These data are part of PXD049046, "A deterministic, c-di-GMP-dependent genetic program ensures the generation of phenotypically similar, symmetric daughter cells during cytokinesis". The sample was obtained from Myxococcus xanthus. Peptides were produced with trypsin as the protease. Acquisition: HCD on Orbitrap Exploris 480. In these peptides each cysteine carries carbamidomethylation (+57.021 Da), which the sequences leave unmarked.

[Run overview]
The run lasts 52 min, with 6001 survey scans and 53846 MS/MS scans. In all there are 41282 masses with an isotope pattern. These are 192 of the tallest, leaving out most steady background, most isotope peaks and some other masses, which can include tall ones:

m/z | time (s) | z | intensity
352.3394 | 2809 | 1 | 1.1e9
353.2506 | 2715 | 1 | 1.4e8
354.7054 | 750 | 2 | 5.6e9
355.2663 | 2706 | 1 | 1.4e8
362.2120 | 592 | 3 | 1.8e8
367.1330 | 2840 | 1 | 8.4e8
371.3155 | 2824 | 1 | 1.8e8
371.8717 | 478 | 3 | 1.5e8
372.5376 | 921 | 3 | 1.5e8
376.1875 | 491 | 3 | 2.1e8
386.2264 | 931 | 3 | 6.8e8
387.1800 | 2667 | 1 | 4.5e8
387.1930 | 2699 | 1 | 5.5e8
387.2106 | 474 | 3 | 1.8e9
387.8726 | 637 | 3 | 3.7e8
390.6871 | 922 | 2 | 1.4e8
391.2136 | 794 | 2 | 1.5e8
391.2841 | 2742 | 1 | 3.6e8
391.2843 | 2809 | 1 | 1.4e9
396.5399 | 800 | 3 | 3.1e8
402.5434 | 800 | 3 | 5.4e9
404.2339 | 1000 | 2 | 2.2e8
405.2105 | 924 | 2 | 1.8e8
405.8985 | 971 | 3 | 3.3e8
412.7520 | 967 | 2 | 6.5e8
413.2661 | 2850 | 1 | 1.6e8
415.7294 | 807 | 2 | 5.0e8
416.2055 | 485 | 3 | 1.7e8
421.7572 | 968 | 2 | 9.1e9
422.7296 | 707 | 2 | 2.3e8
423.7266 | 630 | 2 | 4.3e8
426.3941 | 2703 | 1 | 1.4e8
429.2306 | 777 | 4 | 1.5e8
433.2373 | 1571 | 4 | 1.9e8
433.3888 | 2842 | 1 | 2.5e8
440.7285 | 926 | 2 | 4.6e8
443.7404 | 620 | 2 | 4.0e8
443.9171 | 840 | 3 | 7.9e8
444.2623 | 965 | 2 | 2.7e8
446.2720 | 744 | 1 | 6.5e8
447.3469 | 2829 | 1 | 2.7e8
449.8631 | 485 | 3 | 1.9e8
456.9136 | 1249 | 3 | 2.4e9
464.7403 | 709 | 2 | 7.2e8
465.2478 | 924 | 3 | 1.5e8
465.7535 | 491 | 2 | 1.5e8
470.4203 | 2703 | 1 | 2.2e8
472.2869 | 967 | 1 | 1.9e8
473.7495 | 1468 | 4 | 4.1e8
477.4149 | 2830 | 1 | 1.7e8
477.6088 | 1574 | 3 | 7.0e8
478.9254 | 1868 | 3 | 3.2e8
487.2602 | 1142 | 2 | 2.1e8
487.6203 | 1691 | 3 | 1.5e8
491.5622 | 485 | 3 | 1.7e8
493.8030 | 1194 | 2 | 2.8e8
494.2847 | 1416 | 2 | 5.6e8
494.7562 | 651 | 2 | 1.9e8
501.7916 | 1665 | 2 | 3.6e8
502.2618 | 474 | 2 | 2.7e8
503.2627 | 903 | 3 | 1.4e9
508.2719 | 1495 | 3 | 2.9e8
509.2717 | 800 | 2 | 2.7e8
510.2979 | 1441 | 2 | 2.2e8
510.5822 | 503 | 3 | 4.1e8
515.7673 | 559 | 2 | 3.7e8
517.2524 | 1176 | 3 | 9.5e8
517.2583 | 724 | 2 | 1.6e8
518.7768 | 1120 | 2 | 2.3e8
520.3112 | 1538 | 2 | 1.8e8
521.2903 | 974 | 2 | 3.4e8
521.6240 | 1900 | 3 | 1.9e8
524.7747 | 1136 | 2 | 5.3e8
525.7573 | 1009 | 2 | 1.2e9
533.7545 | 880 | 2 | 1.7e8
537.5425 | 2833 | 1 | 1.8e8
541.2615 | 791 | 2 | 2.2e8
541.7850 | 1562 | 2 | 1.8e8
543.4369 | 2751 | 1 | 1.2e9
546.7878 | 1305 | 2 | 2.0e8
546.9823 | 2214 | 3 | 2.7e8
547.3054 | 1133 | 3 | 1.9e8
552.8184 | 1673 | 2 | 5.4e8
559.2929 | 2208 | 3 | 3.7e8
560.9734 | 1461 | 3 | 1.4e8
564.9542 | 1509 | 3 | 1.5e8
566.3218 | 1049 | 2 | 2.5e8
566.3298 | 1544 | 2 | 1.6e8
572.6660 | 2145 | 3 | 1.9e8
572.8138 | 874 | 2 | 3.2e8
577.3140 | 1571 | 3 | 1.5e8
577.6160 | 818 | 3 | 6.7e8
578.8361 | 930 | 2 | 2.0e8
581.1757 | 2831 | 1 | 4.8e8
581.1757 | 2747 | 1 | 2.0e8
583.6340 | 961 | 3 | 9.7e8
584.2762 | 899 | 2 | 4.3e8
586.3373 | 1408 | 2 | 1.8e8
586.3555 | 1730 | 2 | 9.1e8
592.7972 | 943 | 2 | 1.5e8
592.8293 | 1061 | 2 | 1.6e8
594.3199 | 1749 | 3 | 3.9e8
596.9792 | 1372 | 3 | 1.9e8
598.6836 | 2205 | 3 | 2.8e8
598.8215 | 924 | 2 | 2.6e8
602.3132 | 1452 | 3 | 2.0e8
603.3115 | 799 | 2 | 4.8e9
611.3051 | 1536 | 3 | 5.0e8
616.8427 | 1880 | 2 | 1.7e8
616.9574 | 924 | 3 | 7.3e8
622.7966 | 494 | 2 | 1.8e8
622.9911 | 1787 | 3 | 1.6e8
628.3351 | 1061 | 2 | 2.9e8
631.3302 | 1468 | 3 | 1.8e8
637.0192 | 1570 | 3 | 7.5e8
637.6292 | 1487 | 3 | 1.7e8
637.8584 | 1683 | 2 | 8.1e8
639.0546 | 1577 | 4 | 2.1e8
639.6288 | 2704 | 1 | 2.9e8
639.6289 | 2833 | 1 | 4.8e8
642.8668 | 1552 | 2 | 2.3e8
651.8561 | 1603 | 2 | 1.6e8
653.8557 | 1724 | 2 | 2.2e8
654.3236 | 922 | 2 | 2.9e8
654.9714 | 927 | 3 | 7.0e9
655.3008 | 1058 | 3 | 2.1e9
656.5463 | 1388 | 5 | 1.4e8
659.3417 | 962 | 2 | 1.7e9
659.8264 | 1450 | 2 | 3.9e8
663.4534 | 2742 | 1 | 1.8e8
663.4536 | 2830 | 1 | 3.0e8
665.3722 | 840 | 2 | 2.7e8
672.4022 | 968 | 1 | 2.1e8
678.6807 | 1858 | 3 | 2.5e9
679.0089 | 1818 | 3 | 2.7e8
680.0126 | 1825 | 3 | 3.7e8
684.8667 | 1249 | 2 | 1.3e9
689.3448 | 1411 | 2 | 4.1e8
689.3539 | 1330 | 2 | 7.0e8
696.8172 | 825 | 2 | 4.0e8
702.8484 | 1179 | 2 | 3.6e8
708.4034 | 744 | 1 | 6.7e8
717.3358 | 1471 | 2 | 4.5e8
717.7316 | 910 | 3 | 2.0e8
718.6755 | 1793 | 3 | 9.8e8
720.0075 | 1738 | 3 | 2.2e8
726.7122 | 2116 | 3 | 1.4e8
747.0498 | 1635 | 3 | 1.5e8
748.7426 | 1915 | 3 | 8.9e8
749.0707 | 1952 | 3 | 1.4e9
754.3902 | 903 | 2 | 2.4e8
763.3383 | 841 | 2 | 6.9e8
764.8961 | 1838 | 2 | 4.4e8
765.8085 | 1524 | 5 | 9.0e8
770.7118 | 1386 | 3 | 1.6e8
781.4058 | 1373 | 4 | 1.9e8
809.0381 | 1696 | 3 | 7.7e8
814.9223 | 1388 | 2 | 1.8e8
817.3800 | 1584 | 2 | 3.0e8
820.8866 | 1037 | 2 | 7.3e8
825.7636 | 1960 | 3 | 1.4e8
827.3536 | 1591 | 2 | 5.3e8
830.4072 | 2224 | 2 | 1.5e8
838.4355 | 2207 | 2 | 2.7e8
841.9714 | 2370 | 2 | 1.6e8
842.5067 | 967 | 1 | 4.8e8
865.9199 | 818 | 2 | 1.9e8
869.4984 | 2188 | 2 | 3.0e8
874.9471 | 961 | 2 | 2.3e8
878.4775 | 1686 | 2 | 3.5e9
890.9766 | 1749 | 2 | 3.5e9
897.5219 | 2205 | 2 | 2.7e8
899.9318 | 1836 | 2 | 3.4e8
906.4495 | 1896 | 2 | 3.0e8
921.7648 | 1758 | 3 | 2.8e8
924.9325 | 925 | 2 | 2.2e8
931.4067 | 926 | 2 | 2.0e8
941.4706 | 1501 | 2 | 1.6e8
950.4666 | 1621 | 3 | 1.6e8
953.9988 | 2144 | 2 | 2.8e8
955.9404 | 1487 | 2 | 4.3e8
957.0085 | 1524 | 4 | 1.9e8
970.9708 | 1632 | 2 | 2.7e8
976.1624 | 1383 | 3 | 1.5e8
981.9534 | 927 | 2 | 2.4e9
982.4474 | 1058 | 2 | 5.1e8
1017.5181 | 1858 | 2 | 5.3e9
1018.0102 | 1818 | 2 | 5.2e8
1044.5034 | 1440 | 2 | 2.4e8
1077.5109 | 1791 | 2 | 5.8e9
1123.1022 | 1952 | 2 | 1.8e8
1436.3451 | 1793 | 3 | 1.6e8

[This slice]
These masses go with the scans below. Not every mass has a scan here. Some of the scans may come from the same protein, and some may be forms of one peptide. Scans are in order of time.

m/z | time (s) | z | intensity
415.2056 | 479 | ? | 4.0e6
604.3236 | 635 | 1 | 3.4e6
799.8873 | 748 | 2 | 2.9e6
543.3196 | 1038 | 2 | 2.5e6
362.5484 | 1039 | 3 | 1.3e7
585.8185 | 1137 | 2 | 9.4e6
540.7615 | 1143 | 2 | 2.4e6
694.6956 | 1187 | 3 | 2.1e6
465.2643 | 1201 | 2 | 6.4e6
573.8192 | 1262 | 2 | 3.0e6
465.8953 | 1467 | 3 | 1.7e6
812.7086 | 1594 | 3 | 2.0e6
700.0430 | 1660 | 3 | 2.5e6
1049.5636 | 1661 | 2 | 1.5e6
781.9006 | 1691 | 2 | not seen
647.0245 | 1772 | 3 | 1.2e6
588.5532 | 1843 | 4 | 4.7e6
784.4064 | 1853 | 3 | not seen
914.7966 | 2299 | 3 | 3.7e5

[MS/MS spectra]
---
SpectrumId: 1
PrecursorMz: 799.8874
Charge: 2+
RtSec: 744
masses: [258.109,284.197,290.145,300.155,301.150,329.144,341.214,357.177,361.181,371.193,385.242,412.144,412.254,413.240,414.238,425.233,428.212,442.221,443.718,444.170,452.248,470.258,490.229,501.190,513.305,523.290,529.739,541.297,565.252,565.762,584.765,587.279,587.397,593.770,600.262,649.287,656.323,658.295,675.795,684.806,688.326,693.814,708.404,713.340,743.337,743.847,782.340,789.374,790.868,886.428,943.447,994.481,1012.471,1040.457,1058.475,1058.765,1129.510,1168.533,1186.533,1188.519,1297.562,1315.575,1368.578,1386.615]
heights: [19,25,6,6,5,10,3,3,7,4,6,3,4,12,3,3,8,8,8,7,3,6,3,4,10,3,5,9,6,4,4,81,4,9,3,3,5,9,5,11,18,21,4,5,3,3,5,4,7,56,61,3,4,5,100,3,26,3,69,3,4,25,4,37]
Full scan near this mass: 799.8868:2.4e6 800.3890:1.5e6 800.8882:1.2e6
Annotated peaks: 290.15 (y2 +DR); 361.18 (y3 +A); 490.23 (y4 +E); 587.28 (y5 +P); 688.33 (y6 +T); 789.37 (y7 +T); 886.43 (y8 +P); 443.72 (y8++); 943.45 (y9 +G); 1058.48 (y10 +N[Deamidated]); 529.74 (y10++); 1129.51 (y11 +A); 565.25 (y11++); 1186.53 (y12 +G); 593.77 (y12++); 1315.58 (y13 +E); 658.30 (y13++); 1386.62 (y14 +A); 693.81 (y14++); 743.34 (y15++ +V); 284.20 (b3 +LVA); 413.24 (b4 +E); 470.26 (b5 +G); 541.30 (b6 +A); 656.32 (b7 +N[Deamidated]); 713.34 (b8 +G); 1040.46 (y10-H2O); 1168.53 (y12-H2O); 584.77 (y12-H2O++); 1297.56 (y13-H2O); 649.29 (y13-H2O++); 684.81 (y14-H2O++); 452.25 (b5-H2O); 523.29 (b6-H2O); 994.48 (b11-H2O); 385.24 (a4); 513.31 (a6); 258.11 (internal AEG); 300.16 (internal VAE); 329.14 (internal AEGA); 357.18 (internal VAEG)
Proposed sequence: LVAEGAN[Deamidated]GPTTPEADR (prob. 99%)
Source protein: Glu/Leu/Phe/Val dehydrogenase family protein (MXAN_4327, Q1D4C2)

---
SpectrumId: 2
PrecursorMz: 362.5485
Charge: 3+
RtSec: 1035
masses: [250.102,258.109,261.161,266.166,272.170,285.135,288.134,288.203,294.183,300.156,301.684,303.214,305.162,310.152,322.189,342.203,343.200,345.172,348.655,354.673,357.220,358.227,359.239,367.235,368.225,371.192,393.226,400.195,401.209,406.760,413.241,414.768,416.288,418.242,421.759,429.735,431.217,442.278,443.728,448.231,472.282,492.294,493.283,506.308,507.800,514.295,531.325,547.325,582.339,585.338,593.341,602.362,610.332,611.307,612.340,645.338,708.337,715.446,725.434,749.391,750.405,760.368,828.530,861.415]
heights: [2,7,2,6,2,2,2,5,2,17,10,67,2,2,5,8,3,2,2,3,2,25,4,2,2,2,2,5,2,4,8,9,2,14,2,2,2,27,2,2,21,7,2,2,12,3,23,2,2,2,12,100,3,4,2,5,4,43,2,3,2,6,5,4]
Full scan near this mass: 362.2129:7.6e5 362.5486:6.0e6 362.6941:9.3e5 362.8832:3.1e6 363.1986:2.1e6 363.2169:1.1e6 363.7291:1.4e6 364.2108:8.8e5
Annotated peaks: 303.21 (y2 +KR); 418.24 (y3 +D); 531.33 (y4 +L); 266.17 (y4++); 602.36 (y5 +A); 301.68 (y5++); 715.45 (y6 +I); 358.23 (y6++); 828.53 (y7 +L); 414.77 (y7++); 472.28 (y8++ +D); 507.80 (y9++ +A); 258.11 (b3 +AAD); 371.19 (b4 +L); 514.30 (y4-NH3); 585.34 (y5-NH3); 343.20 (a4); 300.16 (internal ADL); 342.20 (internal DLI); 413.24 (internal ADLI)
Proposed sequence: AADLIALDKR (prob. 99%)
Source protein: Glu/Leu/Phe/Val dehydrogenase family protein (MXAN_4327, Q1D4C2)

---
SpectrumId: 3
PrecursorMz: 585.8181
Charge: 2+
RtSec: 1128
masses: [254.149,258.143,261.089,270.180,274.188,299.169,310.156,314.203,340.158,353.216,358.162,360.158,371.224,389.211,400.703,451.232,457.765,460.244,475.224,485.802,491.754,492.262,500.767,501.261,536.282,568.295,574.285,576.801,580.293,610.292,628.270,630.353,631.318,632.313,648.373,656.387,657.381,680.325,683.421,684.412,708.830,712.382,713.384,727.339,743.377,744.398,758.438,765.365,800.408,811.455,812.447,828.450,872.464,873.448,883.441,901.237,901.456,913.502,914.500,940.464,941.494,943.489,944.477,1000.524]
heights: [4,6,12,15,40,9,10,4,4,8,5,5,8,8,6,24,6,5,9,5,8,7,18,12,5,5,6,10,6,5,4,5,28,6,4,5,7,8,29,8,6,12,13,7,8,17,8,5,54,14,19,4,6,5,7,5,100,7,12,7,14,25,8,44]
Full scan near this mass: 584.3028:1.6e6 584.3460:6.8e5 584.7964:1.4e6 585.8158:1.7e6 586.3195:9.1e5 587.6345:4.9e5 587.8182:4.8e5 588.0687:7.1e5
Annotated peaks: 274.19 (y2 +VR); 389.21 (y3 +D); 743.38 (y4 +K[Biotin]); 800.41 (y5 +G); 400.70 (y5++); 901.46 (y6 +T); 451.23 (y6++); 1000.52 (y7 +V); 500.77 (y7++); 270.18 (b3 +GIV); 371.22 (b4 +T); 883.44 (y6-H2O); 491.75 (y7-H2O++); 353.22 (b4-H2O); 258.14 (internal VTG)
Proposed sequence: GIVTGK[Biotin]DVR (prob. 90%)
Source protein: Glu/Leu/Phe/Val dehydrogenase family protein (MXAN_4327, Q1D4C2)

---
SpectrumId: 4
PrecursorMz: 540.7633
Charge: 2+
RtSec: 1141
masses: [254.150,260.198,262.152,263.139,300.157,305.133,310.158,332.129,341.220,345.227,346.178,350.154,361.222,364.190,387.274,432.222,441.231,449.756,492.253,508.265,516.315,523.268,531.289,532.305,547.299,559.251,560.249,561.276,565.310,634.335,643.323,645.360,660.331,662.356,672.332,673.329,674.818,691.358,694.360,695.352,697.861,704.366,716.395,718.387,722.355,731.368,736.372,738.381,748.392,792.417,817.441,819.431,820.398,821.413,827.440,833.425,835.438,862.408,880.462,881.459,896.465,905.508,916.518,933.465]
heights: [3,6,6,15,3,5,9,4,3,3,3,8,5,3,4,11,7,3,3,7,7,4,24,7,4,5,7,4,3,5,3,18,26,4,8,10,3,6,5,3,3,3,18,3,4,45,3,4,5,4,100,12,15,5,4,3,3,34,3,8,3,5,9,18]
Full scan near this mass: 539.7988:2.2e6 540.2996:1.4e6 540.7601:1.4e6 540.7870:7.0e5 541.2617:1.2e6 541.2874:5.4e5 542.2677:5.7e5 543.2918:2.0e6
Annotated peaks: 432.22 (y4); 531.29 (y5 +V); 660.33 (y6 +E); 731.37 (y7 +A); 862.41 (y8 +M); 350.15 (b3 +FAM); 300.16 (internal AEV); 332.13 (internal MAE)
Proposed sequence: FAMAEVADAR (prob. 99%)
Source protein: 28 kDa outer membrane protein (MXAN_7203, Q1CWA7)

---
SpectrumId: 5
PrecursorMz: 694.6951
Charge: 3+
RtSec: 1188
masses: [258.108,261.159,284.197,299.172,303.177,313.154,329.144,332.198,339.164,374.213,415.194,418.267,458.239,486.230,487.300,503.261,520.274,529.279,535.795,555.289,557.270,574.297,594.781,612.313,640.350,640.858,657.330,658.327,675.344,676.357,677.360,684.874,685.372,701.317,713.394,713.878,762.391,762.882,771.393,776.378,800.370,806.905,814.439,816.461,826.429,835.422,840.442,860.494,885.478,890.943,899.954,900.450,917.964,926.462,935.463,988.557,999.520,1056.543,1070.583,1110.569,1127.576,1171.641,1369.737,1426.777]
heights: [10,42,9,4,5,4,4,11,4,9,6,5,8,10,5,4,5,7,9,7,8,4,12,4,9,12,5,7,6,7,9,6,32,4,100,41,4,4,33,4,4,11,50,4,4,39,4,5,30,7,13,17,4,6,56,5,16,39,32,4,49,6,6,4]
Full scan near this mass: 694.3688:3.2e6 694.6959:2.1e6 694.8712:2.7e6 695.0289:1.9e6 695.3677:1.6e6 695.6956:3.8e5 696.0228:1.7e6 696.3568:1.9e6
Against scan 1, the neutral mass is about 483.30 Da heavier. Recurring here: scan 1's b3. Moved by the same mass, divided by the ion's charge: that scan's y5 to 1070.58 (y9 here), y6 to 1171.64 (y10 here), y8 to 1369.74 (y12 here), y8++ to 685.37 (y12++ here), y9 to 1426.78 (y13 here).
Annotated peaks: 1070.58 (y9); 535.80 (y9++); 1171.64 (y10 +T); 1369.74 (y12 +PT); 685.37 (y12++); 1426.78 (y13 +G); 713.88 (y13++); 771.39 (y14++ +N[Deamidated]); 806.91 (y15++ +A); 835.42 (y16++ +G); 899.95 (y17++ +E); 935.46 (y18++ +A); 284.20 (b3 +LVA); 676.36 (y12-H2O++); 762.39 (y14-H2O++); 762.88 (y14-NH3++); 826.43 (y16-H2O++); 890.94 (y17-H2O++); 926.46 (y18-H2O++); 258.11 (internal AEG); 329.14 (internal AEGA); 900.45 (y17++ isotope)
Proposed sequence: LVAEGAN[Deamidated]GPTTPEADRILEK (prob. 90%)
Source protein: Glu/Leu/Phe/Val dehydrogenase family protein (MXAN_4327, Q1D4C2)

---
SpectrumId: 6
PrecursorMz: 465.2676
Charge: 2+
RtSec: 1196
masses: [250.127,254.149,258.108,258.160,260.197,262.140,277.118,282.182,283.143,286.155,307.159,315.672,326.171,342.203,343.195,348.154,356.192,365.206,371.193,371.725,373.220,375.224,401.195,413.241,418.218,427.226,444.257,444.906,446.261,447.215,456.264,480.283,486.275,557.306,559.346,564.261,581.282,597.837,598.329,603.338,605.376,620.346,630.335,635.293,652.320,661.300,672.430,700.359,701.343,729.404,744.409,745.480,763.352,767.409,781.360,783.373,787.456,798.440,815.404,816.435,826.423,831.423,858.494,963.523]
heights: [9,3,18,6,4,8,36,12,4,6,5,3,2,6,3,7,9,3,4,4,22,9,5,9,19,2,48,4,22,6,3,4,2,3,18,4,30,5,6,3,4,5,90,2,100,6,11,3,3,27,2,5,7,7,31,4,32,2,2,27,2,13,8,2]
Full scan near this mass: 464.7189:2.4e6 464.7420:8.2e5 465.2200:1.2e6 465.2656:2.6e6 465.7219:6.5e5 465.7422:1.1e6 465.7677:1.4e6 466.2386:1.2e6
Relative to scan 2, this peptide measures about 156.10 Da lighter. The peaks in common include scan 2's b3 and b4. Shifted by that mass: scan 2's y3 to 262.14 (y2 here), y4 to 375.22 (y3 here), y5 to 446.26 (y4 here), y6 to 559.35 (y5 here), y7 to 672.43 (y6 here).
Annotated peaks: 262.14 (y2 +DK); 375.22 (y3 +L); 446.26 (y4 +A); 559.35 (y5 +I); 672.43 (y6 +L); 787.46 (y7 +D); 858.49 (y8 +A); 258.11 (b3 +AAD); 371.19 (b4 +L); 343.20 (a4); 456.26 (precursor-H2O++)
Proposed sequence: AADLIALDK (prob. 99%)
Source protein: Glu/Leu/Phe/Val dehydrogenase family protein (MXAN_4327, Q1D4C2)
Likely interfering peptide: LSVWAPTR, charge 2, m/z 465.26; its peaks: 373.22 (y3); 444.26 (y4); 486.28 (b4); 557.31 (b5); 630.34 (y5); 729.40 (y6); 816.44 (y7)

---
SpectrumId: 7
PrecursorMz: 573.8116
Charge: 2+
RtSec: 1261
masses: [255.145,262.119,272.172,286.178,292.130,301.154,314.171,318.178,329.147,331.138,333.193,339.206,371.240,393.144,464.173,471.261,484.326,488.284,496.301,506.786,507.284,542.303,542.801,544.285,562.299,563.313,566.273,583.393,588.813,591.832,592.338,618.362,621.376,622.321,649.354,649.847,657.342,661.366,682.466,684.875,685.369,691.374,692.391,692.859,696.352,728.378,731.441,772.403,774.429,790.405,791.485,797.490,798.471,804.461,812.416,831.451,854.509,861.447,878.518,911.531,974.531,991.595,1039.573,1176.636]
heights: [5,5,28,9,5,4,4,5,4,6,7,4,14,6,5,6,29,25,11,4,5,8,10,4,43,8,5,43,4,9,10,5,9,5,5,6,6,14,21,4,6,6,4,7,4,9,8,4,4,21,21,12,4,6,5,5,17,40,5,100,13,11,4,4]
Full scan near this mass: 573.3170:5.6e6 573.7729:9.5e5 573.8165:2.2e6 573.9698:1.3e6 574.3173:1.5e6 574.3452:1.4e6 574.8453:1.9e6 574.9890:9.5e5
Annotated peaks: 318.18 (y4); 562.30 (y6 +PF); 661.37 (y7 +V); 790.41 (y8 +E); 861.45 (y9 +A); 974.53 (y10 +I); 286.18 (b3 +TAI); 301.15 (y4-NH3); 772.40 (y8-H2O); 339.21 (b4-H2O); 262.12 (internal FGG); 314.17 (internal IAE)
Proposed sequence: TAIAEVPFGGGK (prob. 99%)
Source protein: Glu/Leu/Phe/Val dehydrogenase family protein (MXAN_4327, Q1D4C2)

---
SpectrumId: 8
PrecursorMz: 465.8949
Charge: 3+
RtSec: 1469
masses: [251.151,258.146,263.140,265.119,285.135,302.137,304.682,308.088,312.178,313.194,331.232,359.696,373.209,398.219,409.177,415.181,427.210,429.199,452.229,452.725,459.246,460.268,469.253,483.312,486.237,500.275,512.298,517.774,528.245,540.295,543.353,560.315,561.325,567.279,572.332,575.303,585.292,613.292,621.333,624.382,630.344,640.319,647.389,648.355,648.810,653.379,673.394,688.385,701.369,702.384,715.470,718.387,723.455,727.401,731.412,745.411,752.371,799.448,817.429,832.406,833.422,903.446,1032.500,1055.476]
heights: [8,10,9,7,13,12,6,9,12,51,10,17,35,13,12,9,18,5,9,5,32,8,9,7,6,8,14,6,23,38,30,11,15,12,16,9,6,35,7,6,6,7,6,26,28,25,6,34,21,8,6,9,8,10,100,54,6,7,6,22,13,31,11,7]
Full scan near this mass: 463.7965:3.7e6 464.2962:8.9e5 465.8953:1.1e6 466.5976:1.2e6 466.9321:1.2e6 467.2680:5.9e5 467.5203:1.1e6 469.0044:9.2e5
Annotated peaks: 312.18 (y2 +HR); 459.25 (y3 +F); 572.33 (y4 +I); 701.37 (y5 +E); 832.41 (y6 +M); 903.45 (y7 +A); 452.23 (y7++); 1032.50 (y8 +E); 567.28 (y9++ +T); 648.81 (y10++ +Y); 263.14 (b2 +VY)
Proposed sequence: VYTEAMEIFHR (prob. 99%)
Source protein: Glu/Leu/Phe/Val dehydrogenase family protein (MXAN_4327, Q1D4C2)

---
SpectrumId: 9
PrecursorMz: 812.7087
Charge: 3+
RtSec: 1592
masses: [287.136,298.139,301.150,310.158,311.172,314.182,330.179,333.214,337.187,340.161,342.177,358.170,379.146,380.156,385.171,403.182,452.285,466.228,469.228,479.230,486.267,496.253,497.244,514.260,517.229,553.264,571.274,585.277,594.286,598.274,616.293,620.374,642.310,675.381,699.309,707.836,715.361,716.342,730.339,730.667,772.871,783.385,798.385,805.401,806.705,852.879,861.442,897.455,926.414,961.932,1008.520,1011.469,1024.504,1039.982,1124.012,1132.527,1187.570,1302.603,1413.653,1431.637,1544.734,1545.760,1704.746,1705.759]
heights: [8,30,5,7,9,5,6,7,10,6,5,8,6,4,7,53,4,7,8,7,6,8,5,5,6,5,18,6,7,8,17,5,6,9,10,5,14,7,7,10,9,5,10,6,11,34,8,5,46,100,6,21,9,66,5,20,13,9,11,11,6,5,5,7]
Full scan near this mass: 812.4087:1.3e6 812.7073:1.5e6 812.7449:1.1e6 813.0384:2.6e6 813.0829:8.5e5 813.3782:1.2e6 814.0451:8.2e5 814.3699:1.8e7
Annotated peaks: 333.21 (y3 +SVK); 675.38 (y6 +RGE); 861.44 (y8 +AD); 1024.50 (y9 +Y); 1187.57 (y10 +Y); 594.29 (y10++); 1302.60 (y11 +D); 1431.64 (y12 +E); 1544.73 (y13 +I); 772.87 (y13++); 1704.75 (y14 +C); 852.88 (y14++); 926.41 (y15++ +F); 961.93 (y16++ +A); 1011.47 (y17++ +V); 1039.98 (y18++ +G); 1132.53 (y20++ +GQ); 358.17 (b4); 514.26 (b6 +GV); 585.28 (y10-H2O++); 1124.01 (y20-NH3++); 340.16 (b4-H2O); 496.25 (b6-H2O); 330.18 (a4); 486.27 (a6); 806.71 (precursor-H2O+++); 287.14 (internal TGQ); 342.18 (internal GQGV); 379.15 (internal AFC); 1705.76 (y14 isotope)
Proposed sequence: ATGQGVAFCIEDYYADRGESVK (prob. 99%)
Source protein: Glu/Leu/Phe/Val dehydrogenase family protein (MXAN_4327, Q1D4C2)

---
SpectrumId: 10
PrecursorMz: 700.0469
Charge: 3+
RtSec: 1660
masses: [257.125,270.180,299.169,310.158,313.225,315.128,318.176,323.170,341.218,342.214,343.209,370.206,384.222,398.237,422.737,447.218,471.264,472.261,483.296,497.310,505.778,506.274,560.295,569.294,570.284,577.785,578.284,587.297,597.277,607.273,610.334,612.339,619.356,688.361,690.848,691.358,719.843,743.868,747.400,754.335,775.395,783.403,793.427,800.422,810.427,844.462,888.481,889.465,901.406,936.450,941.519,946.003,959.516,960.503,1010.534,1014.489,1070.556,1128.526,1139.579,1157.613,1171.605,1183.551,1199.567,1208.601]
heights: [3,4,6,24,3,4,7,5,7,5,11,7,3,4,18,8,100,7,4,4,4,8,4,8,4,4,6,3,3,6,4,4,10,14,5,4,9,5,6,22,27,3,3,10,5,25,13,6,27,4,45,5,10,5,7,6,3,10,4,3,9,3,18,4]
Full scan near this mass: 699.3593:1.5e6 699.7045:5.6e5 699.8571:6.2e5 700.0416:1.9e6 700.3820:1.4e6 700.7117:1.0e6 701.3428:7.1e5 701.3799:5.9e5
Annotated peaks: 343.21 (y3 +PAR); 506.27 (y4 +Y); 619.36 (y5 +L); 844.46 (y7 +PQ); 422.74 (y7++); 941.52 (y8 +P); 471.26 (y8++); 1070.56 (y9 +E); 1171.61 (y10 +T); 341.22 (b4); 1157.61 (b12); 810.43 (b9-H2O); 313.23 (a4); 323.17 (internal PPQ)
Proposed sequence: LGAVLDASTVTEPPQLYPAR (prob. 90%)
Source protein: 28 kDa outer membrane protein (MXAN_7203, Q1CWA7)

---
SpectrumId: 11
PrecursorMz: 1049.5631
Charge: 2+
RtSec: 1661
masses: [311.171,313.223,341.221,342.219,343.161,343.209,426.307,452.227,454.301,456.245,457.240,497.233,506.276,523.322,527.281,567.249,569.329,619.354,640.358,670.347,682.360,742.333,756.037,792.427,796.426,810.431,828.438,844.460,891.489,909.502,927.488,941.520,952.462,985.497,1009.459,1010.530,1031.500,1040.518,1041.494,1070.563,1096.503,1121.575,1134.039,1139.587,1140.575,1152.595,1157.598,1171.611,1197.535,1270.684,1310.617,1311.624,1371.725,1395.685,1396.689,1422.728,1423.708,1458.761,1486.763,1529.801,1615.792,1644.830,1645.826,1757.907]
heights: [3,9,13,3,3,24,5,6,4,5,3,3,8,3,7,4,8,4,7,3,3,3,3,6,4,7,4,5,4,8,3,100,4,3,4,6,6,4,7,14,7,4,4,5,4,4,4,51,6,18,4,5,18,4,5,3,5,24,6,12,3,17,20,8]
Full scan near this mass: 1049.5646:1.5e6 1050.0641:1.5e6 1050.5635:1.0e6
The same neutral mass as scan 10, in a different charge state and at about the same time. Recurring here: that scan's b12, y3, y4, y5, y7, y8, y9 and y10.
Annotated peaks: 343.21 (y3 +PAR); 506.28 (y4 +Y); 619.35 (y5 +L); 844.46 (y7 +PQ); 941.52 (y8 +P); 1070.56 (y9 +E); 1171.61 (y10 +T); 1270.68 (y11 +V); 1371.73 (y12 +T); 1458.76 (y13 +S); 1529.80 (y14 +A); 1644.83 (y15 +D); 1757.91 (y16 +L); 341.22 (b4); 454.30 (b5 +L); 569.33 (b6 +D); 640.36 (b7 +A); 828.44 (b9 +ST); 1157.60 (b12 +VTE); 810.43 (b9-H2O); 909.50 (b10-H2O); 1139.59 (b12-H2O); 313.22 (a4); 426.31 (a5); 1645.83 (y15 isotope)
Proposed sequence: LGAVLDASTVTEPPQLYPAR (prob. 99%)
Source protein: 28 kDa outer membrane protein (MXAN_7203, Q1CWA7)

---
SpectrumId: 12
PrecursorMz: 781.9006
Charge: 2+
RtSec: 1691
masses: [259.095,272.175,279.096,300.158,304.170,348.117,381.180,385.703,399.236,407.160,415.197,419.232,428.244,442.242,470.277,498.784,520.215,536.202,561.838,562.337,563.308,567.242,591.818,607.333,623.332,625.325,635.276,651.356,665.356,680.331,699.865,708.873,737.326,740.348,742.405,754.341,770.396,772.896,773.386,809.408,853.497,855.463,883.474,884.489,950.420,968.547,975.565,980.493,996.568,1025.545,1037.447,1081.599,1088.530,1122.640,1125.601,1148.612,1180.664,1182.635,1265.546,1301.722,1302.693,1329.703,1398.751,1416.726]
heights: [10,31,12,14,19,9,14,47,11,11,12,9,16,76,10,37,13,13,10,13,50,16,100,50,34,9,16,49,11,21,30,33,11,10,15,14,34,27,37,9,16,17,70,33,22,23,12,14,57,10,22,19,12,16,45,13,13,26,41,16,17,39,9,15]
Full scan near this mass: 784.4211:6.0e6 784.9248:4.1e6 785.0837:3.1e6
Annotated peaks: 381.18 (y3 +FSQ); 567.24 (y5 +EG); 680.33 (y6 +L); 399.24 (b3 +RIE); 470.28 (b4 +A); 607.33 (b5 +H); 770.40 (b6 +Y); 385.70 (b6++); 883.47 (b7 +L); 442.24 (b7++); 996.57 (b8 +L); 498.78 (b8++); 1125.60 (b9 +E); 563.31 (b9++); 1182.64 (b10 +G); 591.82 (b10++); 1329.70 (b11 +F); 665.36 (b11++); 1416.73 (b12 +S); 708.87 (b12++); 699.87 (b12-H2O++); 742.41 (a6); 772.90 (precursor-H2O++); 773.39 (precursor-NH3++); 300.16 (internal LEG)
Proposed sequence: RIEAHYLLEGFSQ (prob. 99%)
Source protein: Glu/Leu/Phe/Val dehydrogenase family protein (MXAN_4327, Q1D4C2)

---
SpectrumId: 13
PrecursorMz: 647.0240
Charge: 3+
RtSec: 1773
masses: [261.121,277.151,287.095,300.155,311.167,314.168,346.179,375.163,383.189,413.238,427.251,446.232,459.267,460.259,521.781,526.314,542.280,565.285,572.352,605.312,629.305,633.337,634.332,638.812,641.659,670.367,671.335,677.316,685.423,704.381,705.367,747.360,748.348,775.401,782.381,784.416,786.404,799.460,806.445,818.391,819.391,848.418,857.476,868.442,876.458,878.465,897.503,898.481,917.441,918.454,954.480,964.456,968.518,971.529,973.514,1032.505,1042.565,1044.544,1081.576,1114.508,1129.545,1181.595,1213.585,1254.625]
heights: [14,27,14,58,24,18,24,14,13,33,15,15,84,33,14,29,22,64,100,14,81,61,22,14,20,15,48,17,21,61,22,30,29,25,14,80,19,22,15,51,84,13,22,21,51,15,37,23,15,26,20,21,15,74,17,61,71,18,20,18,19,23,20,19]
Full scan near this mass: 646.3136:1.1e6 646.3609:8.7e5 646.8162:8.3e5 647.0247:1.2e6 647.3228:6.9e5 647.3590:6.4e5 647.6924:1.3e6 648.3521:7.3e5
Annotated peaks: 346.18 (y3 +NGR); 459.27 (y4 +L); 572.35 (y5 +I); 685.42 (y6 +I); 857.48 (y8 +GN[Deamidated]); 971.53 (y9 +N); 1042.57 (y10 +A); 521.78 (y10++); 671.34 (b6); 784.42 (b7 +L); 897.50 (b8 +L); 1254.63 (b12); 287.10 (internal NGN[Deamidated]); 300.16 (internal EGL); 413.24 (internal GLEL); 427.25 (internal ELLA)
Proposed sequence: NKEGLELLANGN[Deamidated]IILNGR (prob. 65%) / NKEGLELLAN[Deamidated]GNIILNGR (prob. 25%)
Too few site-determining ions to place the modification firmly.
Source protein: Glu/Leu/Phe/Val dehydrogenase family protein (MXAN_4327, Q1D4C2)

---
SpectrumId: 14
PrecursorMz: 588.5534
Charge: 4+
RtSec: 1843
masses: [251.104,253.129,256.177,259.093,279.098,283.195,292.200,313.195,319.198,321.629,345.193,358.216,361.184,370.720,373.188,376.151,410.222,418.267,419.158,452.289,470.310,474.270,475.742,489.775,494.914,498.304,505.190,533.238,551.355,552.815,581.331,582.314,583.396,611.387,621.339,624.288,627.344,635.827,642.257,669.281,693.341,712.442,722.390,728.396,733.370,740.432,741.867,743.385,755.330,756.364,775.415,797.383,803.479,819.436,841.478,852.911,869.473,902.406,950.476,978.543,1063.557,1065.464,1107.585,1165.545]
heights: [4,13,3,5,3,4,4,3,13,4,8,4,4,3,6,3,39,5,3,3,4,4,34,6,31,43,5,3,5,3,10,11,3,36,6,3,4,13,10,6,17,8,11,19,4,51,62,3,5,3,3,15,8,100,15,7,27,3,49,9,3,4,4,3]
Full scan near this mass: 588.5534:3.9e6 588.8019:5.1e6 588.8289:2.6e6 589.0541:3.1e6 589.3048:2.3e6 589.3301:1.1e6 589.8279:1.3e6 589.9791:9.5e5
Annotated peaks: 319.20 (y3 +TAK); 418.27 (y4 +V); 581.33 (y5 +Y); 728.40 (y6 +F); 841.48 (y7 +I); 978.54 (y8 +H); 489.78 (y8++); 1107.59 (y9 +E); 635.83 (y10++ +Y); 693.34 (y11++ +D); 741.87 (y12++ +P); 494.91 (y12+++); 256.18 (b2 +VR); 498.30 (b4 +LE); 611.39 (b5 +L); 740.43 (b6 +E); 370.72 (b6++); 869.47 (b7 +E); 797.38 (y13-H2O++); 470.31 (a4); 583.40 (a5); 251.10 (internal DY-CO); 259.09 (internal EE); 279.10 (internal DY); 376.15 (internal PDY); 505.19 (internal EPDY); 642.26 (internal PDYEH)
Proposed sequence: VRLELEEPDYEHIFYVTAK (prob. 99%)
Source protein: Glu/Leu/Phe/Val dehydrogenase family protein (MXAN_4327, Q1D4C2)

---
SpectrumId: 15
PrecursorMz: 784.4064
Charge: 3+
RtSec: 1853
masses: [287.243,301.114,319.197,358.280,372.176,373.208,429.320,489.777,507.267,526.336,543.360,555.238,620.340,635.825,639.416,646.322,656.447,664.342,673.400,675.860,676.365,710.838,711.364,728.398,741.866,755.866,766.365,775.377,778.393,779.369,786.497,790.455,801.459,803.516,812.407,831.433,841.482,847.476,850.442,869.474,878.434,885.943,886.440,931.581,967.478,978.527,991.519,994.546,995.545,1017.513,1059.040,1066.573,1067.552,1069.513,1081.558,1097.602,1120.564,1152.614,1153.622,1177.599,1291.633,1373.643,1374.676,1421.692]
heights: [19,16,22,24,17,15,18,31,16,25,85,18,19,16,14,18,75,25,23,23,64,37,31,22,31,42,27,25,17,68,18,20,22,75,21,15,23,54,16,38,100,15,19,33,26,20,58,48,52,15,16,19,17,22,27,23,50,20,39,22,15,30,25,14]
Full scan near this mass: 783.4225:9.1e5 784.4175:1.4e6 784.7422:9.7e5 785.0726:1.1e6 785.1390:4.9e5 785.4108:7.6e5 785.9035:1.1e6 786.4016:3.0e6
Same neutral mass as scan 14, in a different charge state and at about the same time. The peaks in common include scan 14's b7, y3, y6, y7, y8, y8++, y10++ and y12++.
Annotated peaks: 319.20 (y3 +TAK); 728.40 (y6 +FYV); 841.48 (y7 +I); 978.53 (y8 +H); 489.78 (y8++); 635.83 (y10++ +YE); 741.87 (y12++ +PD); 869.47 (b7); 1081.56 (b9 +PD); 1373.64 (b11 +YE); 755.87 (b12++ +H); 812.41 (b13++ +I); 885.94 (b14++ +F); 967.48 (b15++ +Y); 711.36 (y6-NH3); 778.39 (precursor-H2O+++); 372.18 (internal ELE); 886.44 (b14++ isotope)
Proposed sequence: VRLELEEPDYEHIFYVTAK (prob. 90%)
Source protein: Glu/Leu/Phe/Val dehydrogenase family protein (MXAN_4327, Q1D4C2)

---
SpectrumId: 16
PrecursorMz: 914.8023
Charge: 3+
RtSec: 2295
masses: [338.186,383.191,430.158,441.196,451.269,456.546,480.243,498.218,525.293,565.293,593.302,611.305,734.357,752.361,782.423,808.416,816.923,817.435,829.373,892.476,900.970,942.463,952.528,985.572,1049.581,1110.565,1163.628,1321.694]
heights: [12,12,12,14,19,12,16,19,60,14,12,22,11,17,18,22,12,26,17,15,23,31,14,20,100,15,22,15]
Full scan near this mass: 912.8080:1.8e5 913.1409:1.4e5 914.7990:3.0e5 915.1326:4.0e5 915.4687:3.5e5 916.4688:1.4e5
Annotated peaks: 338.19 (y2 +YR); 451.27 (y3 +L); 782.42 (y6 +M[Oxidation]AL); 952.53 (y8 +GI); 1049.58 (y9 +P); 525.29 (y9++); 1163.63 (y10 +N); 1321.69 (y12 +GT); 816.92 (y15++ +PDV); 900.97 (y17++ +PA); 829.37 (b8); 942.46 (b9 +I); 1110.57 (b11 +PA); 808.42 (y15-NH3++); 383.19 (internal IGPD); 441.20 (internal PDID); 480.24 (internal PAPDV)
Proposed sequence: SMIGPDIDIPAPDVGTNPGIM[Oxidation]ALLYR (prob. 90%)
Source protein: Glu/Leu/Phe/Val dehydrogenase family protein (MXAN_4327, Q1D4C2)

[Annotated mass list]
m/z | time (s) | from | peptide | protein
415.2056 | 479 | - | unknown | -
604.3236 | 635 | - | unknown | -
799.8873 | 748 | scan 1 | LVAEGAN[Deamidated]GPTTPEADR | Glu/Leu/Phe/Val dehydrogenase family protein (Q1D4C2)
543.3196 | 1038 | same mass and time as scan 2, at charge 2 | AADLIALDKR | Glu/Leu/Phe/Val dehydrogenase family protein (Q1D4C2)
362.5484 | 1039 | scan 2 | AADLIALDKR | Glu/Leu/Phe/Val dehydrogenase family protein (Q1D4C2)
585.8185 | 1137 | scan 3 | GIVTGK[Biotin]DVR | Glu/Leu/Phe/Val dehydrogenase family protein (Q1D4C2)
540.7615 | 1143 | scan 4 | FAMAEVADAR | 28 kDa outer membrane protein (Q1CWA7)
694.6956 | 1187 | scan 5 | LVAEGAN[Deamidated]GPTTPEADRILEK | Glu/Leu/Phe/Val dehydrogenase family protein (Q1D4C2)
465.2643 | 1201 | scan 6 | AADLIALDK | Glu/Leu/Phe/Val dehydrogenase family protein (Q1D4C2)
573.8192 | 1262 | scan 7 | TAIAEVPFGGGK | Glu/Leu/Phe/Val dehydrogenase family protein (Q1D4C2)
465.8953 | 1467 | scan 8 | VYTEAMEIFHR | Glu/Leu/Phe/Val dehydrogenase family protein (Q1D4C2)
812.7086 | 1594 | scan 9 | ATGQGVAFCIEDYYADRGESVK | Glu/Leu/Phe/Val dehydrogenase family protein (Q1D4C2)
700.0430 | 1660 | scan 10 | LGAVLDASTVTEPPQLYPAR | 28 kDa outer membrane protein (Q1CWA7)
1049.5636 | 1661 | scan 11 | LGAVLDASTVTEPPQLYPAR | 28 kDa outer membrane protein (Q1CWA7)
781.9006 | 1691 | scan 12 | RIEAHYLLEGFSQ | Glu/Leu/Phe/Val dehydrogenase family protein (Q1D4C2)
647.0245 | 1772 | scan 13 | NKEGLELLANGN[Deamidated]IILNGR (site uncertain) | Glu/Leu/Phe/Val dehydrogenase family protein (Q1D4C2)
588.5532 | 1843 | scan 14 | VRLELEEPDYEHIFYVTAK | Glu/Leu/Phe/Val dehydrogenase family protein (Q1D4C2)
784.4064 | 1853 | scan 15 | VRLELEEPDYEHIFYVTAK | Glu/Leu/Phe/Val dehydrogenase family protein (Q1D4C2)
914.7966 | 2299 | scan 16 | SMIGPDIDIPAPDVGTNPGIM[Oxidation]ALLYR | Glu/Leu/Phe/Val dehydrogenase family protein (Q1D4C2)

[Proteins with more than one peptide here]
- Scans 1, 2, 3, 5, 6, 7, 8, 9, 12, 13, 14, 15 and 16: 12 peptides of Glu/Leu/Phe/Val dehydrogenase family protein (MXAN_4327, Q1D4C2). These scans cover residues 12-51, 77-94, 166-177, 205-230, 244-252, 262-283, 388-407 and 497-509 of its 509 residues.
- Scans 4, 10 and 11: 2 peptides of 28 kDa outer membrane protein (MXAN_7203, Q1CWA7). These scans cover residues 195-224 of its 248 residues.